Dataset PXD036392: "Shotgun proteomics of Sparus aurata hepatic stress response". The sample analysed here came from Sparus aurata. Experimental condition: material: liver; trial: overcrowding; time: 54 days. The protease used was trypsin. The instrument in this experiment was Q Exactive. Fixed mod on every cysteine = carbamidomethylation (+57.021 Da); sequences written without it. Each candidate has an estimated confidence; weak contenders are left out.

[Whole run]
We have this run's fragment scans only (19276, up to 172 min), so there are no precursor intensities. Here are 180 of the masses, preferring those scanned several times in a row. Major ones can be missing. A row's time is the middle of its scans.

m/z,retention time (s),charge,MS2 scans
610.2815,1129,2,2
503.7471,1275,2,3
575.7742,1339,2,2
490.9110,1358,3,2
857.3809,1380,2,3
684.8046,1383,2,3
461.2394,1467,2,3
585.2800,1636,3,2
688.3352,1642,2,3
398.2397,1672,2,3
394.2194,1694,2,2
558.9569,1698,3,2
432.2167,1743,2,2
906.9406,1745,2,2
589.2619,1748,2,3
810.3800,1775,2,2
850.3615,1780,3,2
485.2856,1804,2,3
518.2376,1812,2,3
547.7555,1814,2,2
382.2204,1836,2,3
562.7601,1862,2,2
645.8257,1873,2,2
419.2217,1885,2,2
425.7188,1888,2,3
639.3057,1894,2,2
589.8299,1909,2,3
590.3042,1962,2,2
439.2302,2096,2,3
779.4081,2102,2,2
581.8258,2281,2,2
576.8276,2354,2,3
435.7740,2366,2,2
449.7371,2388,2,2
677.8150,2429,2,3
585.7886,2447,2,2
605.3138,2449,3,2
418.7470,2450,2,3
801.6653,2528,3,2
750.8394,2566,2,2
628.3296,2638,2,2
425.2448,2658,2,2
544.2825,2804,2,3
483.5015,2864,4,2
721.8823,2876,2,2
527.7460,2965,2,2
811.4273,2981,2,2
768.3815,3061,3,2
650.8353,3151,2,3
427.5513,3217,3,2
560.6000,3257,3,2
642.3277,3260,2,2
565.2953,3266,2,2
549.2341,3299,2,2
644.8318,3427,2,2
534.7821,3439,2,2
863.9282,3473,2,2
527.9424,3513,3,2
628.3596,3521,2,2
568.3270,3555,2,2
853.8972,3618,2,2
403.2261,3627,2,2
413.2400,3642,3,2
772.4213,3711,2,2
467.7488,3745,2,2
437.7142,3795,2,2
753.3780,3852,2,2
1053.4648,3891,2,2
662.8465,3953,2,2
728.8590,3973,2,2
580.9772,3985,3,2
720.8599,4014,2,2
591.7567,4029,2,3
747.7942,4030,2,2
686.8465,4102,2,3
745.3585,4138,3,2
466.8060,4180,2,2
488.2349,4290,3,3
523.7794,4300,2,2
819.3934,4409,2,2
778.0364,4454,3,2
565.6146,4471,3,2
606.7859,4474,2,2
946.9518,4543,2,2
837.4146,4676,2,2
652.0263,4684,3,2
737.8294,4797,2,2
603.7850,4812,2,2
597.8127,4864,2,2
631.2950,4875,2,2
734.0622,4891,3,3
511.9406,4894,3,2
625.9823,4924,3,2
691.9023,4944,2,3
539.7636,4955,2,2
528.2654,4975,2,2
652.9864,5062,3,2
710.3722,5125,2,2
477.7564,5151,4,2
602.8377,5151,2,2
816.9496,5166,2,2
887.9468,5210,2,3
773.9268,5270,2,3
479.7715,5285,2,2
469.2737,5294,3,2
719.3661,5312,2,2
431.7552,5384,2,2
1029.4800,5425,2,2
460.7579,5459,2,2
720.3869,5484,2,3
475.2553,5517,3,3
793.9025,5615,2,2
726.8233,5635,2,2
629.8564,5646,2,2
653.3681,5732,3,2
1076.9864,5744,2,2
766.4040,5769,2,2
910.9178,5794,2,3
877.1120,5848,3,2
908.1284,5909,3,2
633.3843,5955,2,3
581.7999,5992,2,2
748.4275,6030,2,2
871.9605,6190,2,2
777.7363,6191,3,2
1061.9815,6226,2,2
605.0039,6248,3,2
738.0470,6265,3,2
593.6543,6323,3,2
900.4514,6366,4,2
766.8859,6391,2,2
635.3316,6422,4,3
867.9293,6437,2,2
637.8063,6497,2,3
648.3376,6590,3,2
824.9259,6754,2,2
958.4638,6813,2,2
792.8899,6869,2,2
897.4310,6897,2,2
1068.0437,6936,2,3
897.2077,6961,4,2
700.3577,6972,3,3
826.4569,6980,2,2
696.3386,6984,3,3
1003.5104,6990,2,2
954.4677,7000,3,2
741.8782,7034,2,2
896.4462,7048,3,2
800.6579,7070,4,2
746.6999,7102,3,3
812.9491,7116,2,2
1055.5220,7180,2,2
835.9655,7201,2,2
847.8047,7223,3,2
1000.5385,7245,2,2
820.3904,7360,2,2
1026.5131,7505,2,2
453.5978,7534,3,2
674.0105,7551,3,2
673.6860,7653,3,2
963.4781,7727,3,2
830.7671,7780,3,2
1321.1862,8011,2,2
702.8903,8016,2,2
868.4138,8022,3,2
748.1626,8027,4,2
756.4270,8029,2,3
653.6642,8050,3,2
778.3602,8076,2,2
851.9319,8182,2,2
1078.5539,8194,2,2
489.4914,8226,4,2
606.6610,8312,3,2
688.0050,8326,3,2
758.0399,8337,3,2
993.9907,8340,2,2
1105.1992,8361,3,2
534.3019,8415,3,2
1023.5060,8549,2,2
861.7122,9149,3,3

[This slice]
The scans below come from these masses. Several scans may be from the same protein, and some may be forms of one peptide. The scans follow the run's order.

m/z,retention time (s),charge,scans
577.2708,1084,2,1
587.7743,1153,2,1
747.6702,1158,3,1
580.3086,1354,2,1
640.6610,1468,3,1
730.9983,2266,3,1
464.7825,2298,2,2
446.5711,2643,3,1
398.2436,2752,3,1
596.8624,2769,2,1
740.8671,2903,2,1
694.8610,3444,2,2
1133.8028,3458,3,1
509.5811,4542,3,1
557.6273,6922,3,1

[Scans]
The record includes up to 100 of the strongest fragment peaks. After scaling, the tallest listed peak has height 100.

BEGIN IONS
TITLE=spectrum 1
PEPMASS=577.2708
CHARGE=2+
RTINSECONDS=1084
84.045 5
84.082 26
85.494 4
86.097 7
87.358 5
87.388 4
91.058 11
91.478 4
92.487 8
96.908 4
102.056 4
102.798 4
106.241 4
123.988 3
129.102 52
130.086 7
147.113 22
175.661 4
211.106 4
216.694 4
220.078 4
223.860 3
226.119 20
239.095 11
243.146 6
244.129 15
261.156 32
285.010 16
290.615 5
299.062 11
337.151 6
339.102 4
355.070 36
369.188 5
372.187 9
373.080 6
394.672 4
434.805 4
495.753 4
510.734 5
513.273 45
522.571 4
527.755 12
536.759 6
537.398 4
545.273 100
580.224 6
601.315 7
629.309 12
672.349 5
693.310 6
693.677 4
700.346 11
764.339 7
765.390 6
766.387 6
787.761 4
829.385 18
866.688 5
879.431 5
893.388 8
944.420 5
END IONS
Peptide call: RM(ox)EM(ox)LAENK
Chance of being right: 0.99
Runners-up: none close
Protein: Cytochrome P450, family 2, subfamily X, polypeptide 9 (LOC115586055, A0A671VJ39)
Labelled peaks: 147.113 y(1) +K, 261.156 y(2) +N, 580.224 b(4), 290.615 b(4)++, 693.310 b(5) +L, 764.339 b(6) +A, 893.388 b(7) +E, 129.102 y(1)-H2O, 130.086 y(1)-NH3, 243.146 y(2)-H2O, 244.129 y(2)-NH3, 372.187 y(3)-H2O, 369.188 b(3)-CH4SO, 629.309 b(5)-CH4SO, 700.346 b(6)-CH4SO, 829.385 b(7)-CH4SO, 545.273 precursor-CH4SO++, 84.045 imm(E-H2O), 84.082 imm(K-NH3), 86.097 imm(L/I), 102.056 imm(E)

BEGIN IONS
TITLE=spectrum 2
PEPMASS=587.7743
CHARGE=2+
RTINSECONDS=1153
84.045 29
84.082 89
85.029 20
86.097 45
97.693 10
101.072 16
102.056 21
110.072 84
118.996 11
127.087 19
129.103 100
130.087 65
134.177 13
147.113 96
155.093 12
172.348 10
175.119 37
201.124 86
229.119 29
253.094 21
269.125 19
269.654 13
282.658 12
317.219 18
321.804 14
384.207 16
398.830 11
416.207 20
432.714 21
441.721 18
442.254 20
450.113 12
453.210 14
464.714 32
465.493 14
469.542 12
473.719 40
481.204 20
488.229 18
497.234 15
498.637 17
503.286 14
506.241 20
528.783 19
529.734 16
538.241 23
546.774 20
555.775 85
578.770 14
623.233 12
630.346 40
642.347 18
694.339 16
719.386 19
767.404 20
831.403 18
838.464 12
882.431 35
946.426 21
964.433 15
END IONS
Peptide call: VEDHTM(ox)EGLK
Chance of being right: 0.99
Runners-up: none close
Protein: Very long-chain specific acyl-CoA dehydrogenase, mitochondrial (ACADVL, A0A671WET0)
Labelled peaks: 147.113 y(1) +K, 317.219 y(3) +GL, 694.339 y(6) +TM(ox)E, 831.403 y(7) +H, 416.207 y(7)++, 946.426 y(8) +D, 473.719 y(8)++, 538.241 y(9)++ +E, 229.119 b(2) +VE, 481.204 b(4) +DH, 129.103 y(1)-H2O, 130.087 y(1)-NH3, 630.346 y(6)-CH4SO, 767.404 y(7)-CH4SO, 384.207 y(7)-CH4SO++, 882.431 y(8)-CH4SO, 441.721 y(8)-CH4SO++, 464.714 y(8)-H2O++, 506.241 y(9)-CH4SO++, 964.433 b(9)-CH4SO, 201.124 a(2), 453.210 a(4), 555.775 precursor-CH4SO++, 578.770 precursor-H2O++, 84.045 imm(E-H2O), 84.082 imm(K-NH3), 86.097 imm(L/I), 102.056 imm(E), 110.072 imm(H)

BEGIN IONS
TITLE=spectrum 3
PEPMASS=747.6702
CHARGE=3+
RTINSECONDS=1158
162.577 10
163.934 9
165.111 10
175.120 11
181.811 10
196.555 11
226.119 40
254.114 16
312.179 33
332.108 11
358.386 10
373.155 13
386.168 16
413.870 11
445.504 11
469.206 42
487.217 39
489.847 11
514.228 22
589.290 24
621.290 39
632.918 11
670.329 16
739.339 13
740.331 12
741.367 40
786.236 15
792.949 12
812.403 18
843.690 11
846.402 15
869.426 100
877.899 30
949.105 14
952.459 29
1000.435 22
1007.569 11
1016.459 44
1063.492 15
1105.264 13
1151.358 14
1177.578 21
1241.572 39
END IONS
Peptide call: PSSNTPSSQNPQM(ox)GAATQEHR
Chance of being right: 0.95
Runners-up: none close
Protein: SRC kinase signaling inhibitor 1 (SRCIN1, A0A671Y204)
Labelled peaks: 175.120 y(1) +R, 312.179 y(2) +H, 670.329 y(5) +TQE, 741.367 y(6) +A, 812.403 y(7) +A, 869.426 y(8) +G, 1016.459 y(9) +M(ox), 1241.572 y(11) +PQ, 621.290 y(11)++, 877.899 y(16)++, 386.168 b(4), 487.217 b(5) +T, 1000.435 b(10), 952.459 y(9)-CH4SO, 1177.578 y(11)-CH4SO, 589.290 y(11)-CH4SO++, 254.114 b(3)-H2O, 469.206 b(5)-H2O, 226.119 int PQ, 373.155 int PQM(ox), 514.228 int PSSQN

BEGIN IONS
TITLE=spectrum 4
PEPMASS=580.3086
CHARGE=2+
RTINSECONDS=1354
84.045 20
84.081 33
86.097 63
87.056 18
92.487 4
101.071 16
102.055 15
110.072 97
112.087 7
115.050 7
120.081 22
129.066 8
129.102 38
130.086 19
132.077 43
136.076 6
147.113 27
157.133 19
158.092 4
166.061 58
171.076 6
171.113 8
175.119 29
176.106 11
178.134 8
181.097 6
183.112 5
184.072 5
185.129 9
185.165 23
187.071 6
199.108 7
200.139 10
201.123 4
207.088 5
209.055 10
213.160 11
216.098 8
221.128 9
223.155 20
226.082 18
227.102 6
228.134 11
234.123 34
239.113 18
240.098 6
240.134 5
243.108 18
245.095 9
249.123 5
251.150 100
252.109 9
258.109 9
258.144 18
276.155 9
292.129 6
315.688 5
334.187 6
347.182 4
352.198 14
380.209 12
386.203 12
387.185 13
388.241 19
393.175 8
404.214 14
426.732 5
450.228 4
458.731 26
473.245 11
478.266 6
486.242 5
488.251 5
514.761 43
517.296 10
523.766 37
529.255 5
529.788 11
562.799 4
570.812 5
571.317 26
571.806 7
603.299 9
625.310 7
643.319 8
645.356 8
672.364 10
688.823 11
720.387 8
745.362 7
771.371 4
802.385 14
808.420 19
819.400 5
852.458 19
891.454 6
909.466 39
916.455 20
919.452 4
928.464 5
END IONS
Peptide call: IHTYGAIQEK
Chance of being right: 0.99
Runners-up: none close
Protein: Very long-chain specific acyl-CoA dehydrogenase, mitochondrial (ACADVL, A0A671WET0)
Labelled peaks: 147.113 y(1) +K, 276.155 y(2) +E, 404.214 y(3) +Q, 517.296 y(4) +I, 645.356 y(6) +GA, 808.420 y(7) +Y, 909.466 y(8) +T, 523.766 y(9)++ +H, 251.150 b(2) +IH, 352.198 b(3) +T, 643.319 b(6) +YGA, 129.102 y(1)-H2O, 130.086 y(1)-NH3, 258.144 y(2)-H2O, 386.203 y(3)-H2O, 387.185 y(3)-NH3, 891.454 y(8)-H2O, 514.761 y(9)-H2O++, 334.187 b(3)-H2O, 625.310 b(6)-H2O, 223.155 a(2), 129.066 int GA, 157.133 int AI-CO, 185.129 int AI, 239.113 int HT, 240.098 int QE-H2O, 258.109 int QE, 292.129 int YGA, 393.175 int TYGA, 84.045 imm(E-H2O), 84.081 imm(K-NH3), 86.097 imm(L/I), 101.071 imm(Q), 102.055 imm(E), 110.072 imm(H), 136.076 imm(Y)

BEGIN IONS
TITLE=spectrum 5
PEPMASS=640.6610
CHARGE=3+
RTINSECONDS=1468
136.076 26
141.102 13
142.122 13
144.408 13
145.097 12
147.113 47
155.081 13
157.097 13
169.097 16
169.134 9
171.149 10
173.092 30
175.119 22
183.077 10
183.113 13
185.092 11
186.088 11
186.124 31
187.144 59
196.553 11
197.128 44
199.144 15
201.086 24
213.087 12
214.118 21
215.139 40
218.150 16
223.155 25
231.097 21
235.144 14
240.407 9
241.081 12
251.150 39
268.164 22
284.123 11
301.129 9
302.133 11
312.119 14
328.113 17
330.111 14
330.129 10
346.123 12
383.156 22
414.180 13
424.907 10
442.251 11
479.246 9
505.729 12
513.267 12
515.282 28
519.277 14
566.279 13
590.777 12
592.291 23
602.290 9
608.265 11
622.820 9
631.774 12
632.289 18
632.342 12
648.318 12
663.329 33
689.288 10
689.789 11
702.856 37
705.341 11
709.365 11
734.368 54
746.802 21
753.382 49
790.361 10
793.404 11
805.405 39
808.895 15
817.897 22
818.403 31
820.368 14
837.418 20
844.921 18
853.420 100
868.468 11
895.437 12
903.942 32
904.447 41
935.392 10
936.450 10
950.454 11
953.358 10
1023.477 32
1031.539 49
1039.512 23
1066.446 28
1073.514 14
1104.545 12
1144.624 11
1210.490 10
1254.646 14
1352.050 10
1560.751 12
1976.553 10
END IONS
Peptide call: LTAETGSRPDVVQSSSSAK
Chance of being right: 0.99
Runners-up: none close
Protein: UBX domain-containing protein 6 (UBXN6, A0A671VZ04)
Labelled peaks: 147.113 y(1) +K, 218.150 y(2) +A, 479.246 y(5) +SSS, 566.279 y(6) +S, 793.404 y(8) +VQ, 1104.545 y(11) +PDV, 702.856 y(14)++ +GSR, 753.382 y(15)++ +T, 817.897 y(16)++ +E, 853.420 y(17)++ +A, 903.942 y(18)++ +T, 215.139 b(2) +LT, 808.895 y(16)-H2O++, 895.437 y(18)-NH3++, 197.128 b(2)-H2O, 268.164 b(3)-H2O, 187.144 a(2), 284.123 int TAE-H2O, 302.133 int TAE, 818.403 y(16)++ iso1, 904.447 y(18)++ iso1

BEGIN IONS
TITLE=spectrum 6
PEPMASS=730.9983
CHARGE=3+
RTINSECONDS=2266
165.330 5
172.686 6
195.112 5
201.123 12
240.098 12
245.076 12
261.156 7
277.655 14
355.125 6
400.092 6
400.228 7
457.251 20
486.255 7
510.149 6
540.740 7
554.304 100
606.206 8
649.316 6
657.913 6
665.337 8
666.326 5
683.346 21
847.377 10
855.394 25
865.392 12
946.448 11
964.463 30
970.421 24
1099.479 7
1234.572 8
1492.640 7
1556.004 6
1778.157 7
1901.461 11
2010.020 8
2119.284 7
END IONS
Peptide call: IKEDYDTVEQDGDEPGPQR
Chance of being right: 0.99
Runners-up: none close
Protein: RNA-binding protein 8A (RBM8A, A0A671W2Q3)
Labelled peaks: 400.228 y(3) +PQR, 457.251 y(4) +G, 554.304 y(5) +P, 277.655 y(5)++, 683.346 y(6) +E, 855.394 y(8) +GD, 970.421 y(9) +D, 486.255 b(4), 649.316 b(5) +Y, 865.392 b(7) +DT, 964.463 b(8) +V, 665.337 y(6)-H2O, 666.326 y(6)-NH3, 540.740 y(10)-H2O++, 847.377 b(7)-H2O, 946.448 b(8)-H2O, 201.123 int TV, 245.076 int ED

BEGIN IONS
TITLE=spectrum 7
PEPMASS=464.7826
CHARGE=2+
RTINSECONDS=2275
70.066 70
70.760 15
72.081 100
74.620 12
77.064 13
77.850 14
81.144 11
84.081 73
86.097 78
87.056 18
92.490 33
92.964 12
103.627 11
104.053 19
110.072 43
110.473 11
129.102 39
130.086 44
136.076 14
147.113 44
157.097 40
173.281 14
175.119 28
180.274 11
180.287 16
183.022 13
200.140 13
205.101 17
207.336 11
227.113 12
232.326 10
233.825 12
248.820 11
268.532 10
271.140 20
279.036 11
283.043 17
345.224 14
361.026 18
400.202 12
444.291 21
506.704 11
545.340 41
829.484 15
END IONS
Peptide call: VGNLTVVAR
Chance of being right: 0.99
Runners-up: none close
Protein: Aspartate aminotransferase (GOT1, A0A671W439)
Labelled peaks: 175.119 y(1) +R, 345.224 y(3) +VA, 444.291 y(4) +V, 545.340 y(5) +T, 829.484 y(8) +GNL, 157.097 b(2) +VG, 271.140 b(3) +N, 129.102 a(2), 72.081 imm(V), 86.097 imm(L/I), 87.056 imm(N)

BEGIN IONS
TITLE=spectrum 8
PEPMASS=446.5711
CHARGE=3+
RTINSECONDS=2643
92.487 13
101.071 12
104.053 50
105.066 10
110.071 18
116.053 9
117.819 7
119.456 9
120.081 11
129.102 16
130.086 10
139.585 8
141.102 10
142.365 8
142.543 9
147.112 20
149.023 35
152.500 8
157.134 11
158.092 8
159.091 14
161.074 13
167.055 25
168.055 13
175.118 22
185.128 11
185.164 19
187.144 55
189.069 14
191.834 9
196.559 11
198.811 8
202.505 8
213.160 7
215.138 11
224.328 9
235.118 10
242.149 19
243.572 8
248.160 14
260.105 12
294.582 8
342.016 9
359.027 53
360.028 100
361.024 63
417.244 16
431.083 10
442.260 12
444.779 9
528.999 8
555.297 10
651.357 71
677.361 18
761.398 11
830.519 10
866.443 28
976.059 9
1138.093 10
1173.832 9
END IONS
Peptide call: MGALVSQPHLER
Chance of being right: 0.99
Runners-up: none close
Protein: Aldehyde dehydrogenase 9 family, member A1b (aldh9a1b, A0A671UQF3)
Labelled peaks: 175.118 y(1) +R, 417.244 y(3) +LE, 651.357 y(5) +PH, 866.443 y(7) +SQ, 189.069 b(2) +MG, 260.105 b(3) +A, 158.092 y(1)-NH3, 761.398 y(6)-H2O, 161.074 a(2), 242.149 int GAL, 101.071 imm(Q), 104.053 imm(M), 110.071 imm(H)

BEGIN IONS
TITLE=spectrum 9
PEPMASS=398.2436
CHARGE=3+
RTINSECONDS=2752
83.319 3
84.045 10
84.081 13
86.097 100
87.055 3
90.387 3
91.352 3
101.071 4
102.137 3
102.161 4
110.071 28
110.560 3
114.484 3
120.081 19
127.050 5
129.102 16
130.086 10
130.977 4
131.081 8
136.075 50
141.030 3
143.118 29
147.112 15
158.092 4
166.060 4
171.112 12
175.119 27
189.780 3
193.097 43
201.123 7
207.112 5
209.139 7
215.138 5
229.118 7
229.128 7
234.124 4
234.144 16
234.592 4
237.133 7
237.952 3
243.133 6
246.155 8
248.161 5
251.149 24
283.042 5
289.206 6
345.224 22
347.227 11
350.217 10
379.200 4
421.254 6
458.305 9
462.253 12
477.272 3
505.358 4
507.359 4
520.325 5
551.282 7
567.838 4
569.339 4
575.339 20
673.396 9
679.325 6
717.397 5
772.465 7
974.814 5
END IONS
Peptide call: AVLHVSQIVAR
Chance of being right: 0.99
Runners-up: none close
Protein: Dicarbonyl/L-xylulose reductase (DCXR, A0A671V8J5)
Labelled peaks: 175.119 y(1) +R, 246.155 y(2) +A, 345.224 y(3) +V, 458.305 y(4) +I, 673.396 y(6) +SQ, 772.465 y(7) +V, 171.112 b(2) +AV, 421.254 b(4) +LH, 520.325 b(5) +V, 158.092 y(1)-NH3, 229.128 y(2)-NH3, 569.339 y(5)-NH3, 717.397 b(7)-H2O, 143.118 a(2), 350.217 int VLH, 84.045 imm(Q-NH3), 86.097 imm(L/I), 101.071 imm(Q), 110.071 imm(H)

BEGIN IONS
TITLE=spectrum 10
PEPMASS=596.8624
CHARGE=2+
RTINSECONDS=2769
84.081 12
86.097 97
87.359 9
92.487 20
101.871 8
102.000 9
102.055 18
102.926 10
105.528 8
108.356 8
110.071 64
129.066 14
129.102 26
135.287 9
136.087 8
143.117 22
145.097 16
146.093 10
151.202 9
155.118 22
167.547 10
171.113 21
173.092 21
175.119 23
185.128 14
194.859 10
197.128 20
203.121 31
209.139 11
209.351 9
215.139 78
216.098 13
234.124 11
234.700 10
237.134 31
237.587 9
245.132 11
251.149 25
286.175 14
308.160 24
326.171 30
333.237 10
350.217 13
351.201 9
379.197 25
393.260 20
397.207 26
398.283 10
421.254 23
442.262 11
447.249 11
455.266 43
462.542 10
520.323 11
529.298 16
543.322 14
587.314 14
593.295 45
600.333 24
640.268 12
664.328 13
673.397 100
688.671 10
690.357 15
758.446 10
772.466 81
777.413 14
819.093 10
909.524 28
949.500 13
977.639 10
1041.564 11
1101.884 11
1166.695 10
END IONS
Same neutral mass as scan 9, at another charge and at about the same time. Shared peaks include that scan's b(2), b(4), b(5), y(1), y(6) and y(7).
Peptide call: AVLHVSQIVAR
Chance of being right: 0.99
Runners-up: none close
Protein: Dicarbonyl/L-xylulose reductase (DCXR, A0A671V8J5)
Labelled peaks: 175.119 y(1) +R, 673.397 y(6), 772.466 y(7) +V, 909.524 y(8) +H, 455.266 y(8)++, 171.113 b(2) +AV, 421.254 b(4) +LH, 520.323 b(5) +V, 143.117 a(2), 393.260 a(4), 350.217 int VLH, 86.097 imm(L/I), 110.071 imm(H)

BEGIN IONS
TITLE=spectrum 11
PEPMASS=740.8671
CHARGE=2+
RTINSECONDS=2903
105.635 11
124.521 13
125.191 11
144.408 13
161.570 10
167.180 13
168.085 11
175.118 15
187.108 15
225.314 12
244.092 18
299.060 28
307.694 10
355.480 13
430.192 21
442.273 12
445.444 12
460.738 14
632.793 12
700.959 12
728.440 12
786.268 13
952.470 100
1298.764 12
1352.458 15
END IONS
Peptide call: SVNEVPVYTTESR
Chance of being right: 0.90
Runners-up: none close
Protein: FinTRIM family, member 82 (ftr82, A0A671UBP6)
Labelled peaks: 175.118 y(1) +R, 952.470 y(8), 187.108 b(2) +SV, 430.192 b(4) +NE

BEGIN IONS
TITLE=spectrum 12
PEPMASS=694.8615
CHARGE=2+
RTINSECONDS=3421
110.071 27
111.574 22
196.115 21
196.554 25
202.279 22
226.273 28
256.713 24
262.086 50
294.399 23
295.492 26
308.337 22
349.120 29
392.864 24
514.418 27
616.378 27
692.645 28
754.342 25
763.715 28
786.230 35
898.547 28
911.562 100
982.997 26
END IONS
Peptide call: M(ox)NSEPVVIVSAAR
Chance of being right: 0.90
Runners-up: none close
Protein: Acetyl-CoA acetyltransferase 2 (ACAT2, A0A671V261)
Labelled peaks: 616.378 y(6), 911.562 y(9) +PVV, 262.086 b(2) +M(ox)N, 349.120 b(3) +S

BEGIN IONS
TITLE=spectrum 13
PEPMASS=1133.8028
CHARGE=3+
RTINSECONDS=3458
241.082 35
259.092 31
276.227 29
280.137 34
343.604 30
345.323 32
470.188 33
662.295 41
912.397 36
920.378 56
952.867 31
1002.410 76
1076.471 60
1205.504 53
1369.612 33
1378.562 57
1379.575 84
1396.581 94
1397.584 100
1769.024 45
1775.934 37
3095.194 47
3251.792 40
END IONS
Peptide call: EPEEPREEEEAAPEGGEEAEEGVEEEEEQK
Chance of being right: 0.60
Runners-up: none close
Protein: Caldesmon 1b (A0A671WYI9), if the peptide is right
Labelled peaks: 662.295 y(5), 920.378 y(7) +EE, 1076.471 y(9) +GV, 1205.504 y(10) +E, 1002.410 y(18)++, 1396.581 b(12), 1378.562 b(12)-H2O, 241.082 int EE-H2O, 259.092 int EE, 470.188 int PEGGE, 1379.575 b(12)-H2O iso1, 1397.584 b(12) iso1

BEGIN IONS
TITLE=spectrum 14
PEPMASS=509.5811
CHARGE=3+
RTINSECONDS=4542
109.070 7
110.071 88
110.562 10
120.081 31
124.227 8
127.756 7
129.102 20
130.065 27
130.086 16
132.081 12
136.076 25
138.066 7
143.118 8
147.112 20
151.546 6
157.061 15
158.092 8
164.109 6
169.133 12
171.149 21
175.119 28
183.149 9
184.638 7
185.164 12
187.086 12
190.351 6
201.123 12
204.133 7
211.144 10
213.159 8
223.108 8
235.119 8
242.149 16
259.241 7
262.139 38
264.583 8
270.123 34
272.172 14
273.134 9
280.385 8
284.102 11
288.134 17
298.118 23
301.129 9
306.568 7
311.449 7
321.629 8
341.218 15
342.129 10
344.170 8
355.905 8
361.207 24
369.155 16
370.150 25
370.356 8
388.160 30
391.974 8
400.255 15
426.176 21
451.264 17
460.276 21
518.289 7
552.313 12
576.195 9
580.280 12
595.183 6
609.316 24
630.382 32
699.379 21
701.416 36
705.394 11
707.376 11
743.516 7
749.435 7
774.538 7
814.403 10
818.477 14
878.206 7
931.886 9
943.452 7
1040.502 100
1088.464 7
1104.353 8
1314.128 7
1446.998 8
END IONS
Peptide call: VSYHPEDFTYLR
Chance of being right: 0.99
Runners-up: none close
Protein: Uncharacterized LOC115566868 (LOC115566868, A0A671W921)
Labelled peaks: 175.119 y(1) +R, 451.264 y(3) +YL, 552.313 y(4) +T, 699.379 y(5) +F, 814.403 y(6) +D, 943.452 y(7) +E, 1040.502 y(8) +P, 158.092 y(1)-NH3, 580.280 y(9)-H2O++, 342.129 int PED, 370.150 int SYH-H2O, 388.160 int SYH, 110.071 imm(H), 120.081 imm(F), 136.076 imm(Y)

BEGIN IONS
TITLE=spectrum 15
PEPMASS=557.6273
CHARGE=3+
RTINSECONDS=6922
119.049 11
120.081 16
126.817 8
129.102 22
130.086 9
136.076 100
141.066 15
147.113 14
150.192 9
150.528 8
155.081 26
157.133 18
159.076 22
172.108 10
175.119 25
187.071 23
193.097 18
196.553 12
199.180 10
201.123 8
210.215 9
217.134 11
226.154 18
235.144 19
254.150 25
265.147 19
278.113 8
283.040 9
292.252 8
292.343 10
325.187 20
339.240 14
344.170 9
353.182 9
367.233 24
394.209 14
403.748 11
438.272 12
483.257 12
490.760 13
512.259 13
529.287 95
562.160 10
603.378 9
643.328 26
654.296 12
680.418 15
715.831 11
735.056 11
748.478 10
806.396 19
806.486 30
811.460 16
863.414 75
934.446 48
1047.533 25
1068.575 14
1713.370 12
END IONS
Peptide call: ADAPGVILAGYNPAWR
Chance of being right: 0.99
Runners-up: none close
Protein: Cytochrome P450, family 2, subfamily X, polypeptide 9 (LOC115586055, A0A671VJ39)
Labelled peaks: 175.119 y(1) +R, 529.287 y(4) +PAW, 265.147 y(4)++, 643.328 y(5) +N, 806.396 y(6) +Y, 863.414 y(7) +G, 934.446 y(8) +A, 1047.533 y(9) +L, 187.071 b(2) +AD, 344.170 y(2)-NH3, 512.259 y(4)-NH3, 159.076 a(2), 155.081 int PG, 254.150 int PGV, 278.113 int YN, 325.187 int APGV, 367.233 int PGVI, 136.076 imm(Y)

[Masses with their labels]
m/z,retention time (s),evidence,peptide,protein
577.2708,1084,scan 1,RM(ox)EM(ox)LAENK,"Cytochrome P450, family 2, subfamily X, polypeptide 9 (A0A671VJ39)"
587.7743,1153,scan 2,VEDHTM(ox)EGLK,ACADVL
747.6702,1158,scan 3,PSSNTPSSQNPQM(ox)GAATQEHR,SRCIN1
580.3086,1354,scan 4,IHTYGAIQEK,ACADVL
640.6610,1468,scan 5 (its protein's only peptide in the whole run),LTAETGSRPDVVQSSSSAK,UBXN6 (rests on one peptide)
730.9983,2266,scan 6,IKEDYDTVEQDGDEPGPQR,RBM8A
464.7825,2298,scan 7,VGNLTVVAR,GOT1
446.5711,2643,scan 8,MGALVSQPHLER,aldh9a1b
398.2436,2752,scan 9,AVLHVSQIVAR,DCXR
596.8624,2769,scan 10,AVLHVSQIVAR,DCXR
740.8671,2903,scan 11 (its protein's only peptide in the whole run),SVNEVPVYTTESR,ftr82 (rests on one peptide)
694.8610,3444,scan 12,M(ox)NSEPVVIVSAAR,ACAT2
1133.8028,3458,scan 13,EPEEPREEEEAAPEGGEEAEEGVEEEEEQK (uncertain),"Caldesmon 1b (A0A671WYI9), if the peptide is right"
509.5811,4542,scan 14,VSYHPEDFTYLR,Uncharacterized LOC115566868 (A0A671W921)
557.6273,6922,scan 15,ADAPGVILAGYNPAWR,"Cytochrome P450, family 2, subfamily X, polypeptide 9 (A0A671VJ39)"

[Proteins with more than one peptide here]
- Scans 1 and 15: 2 peptides of Cytochrome P450, family 2, subfamily X, polypeptide 9 (LOC115586055, A0A671VJ39). These scans cover residues 110-125 and 250-258 of its 494 residues.
- Scans 2 and 4: 2 peptides of Very long-chain specific acyl-CoA dehydrogenase, mitochondrial (ACADVL, A0A671WET0). These scans cover residues 132-141 and 377-386 of its 659 residues.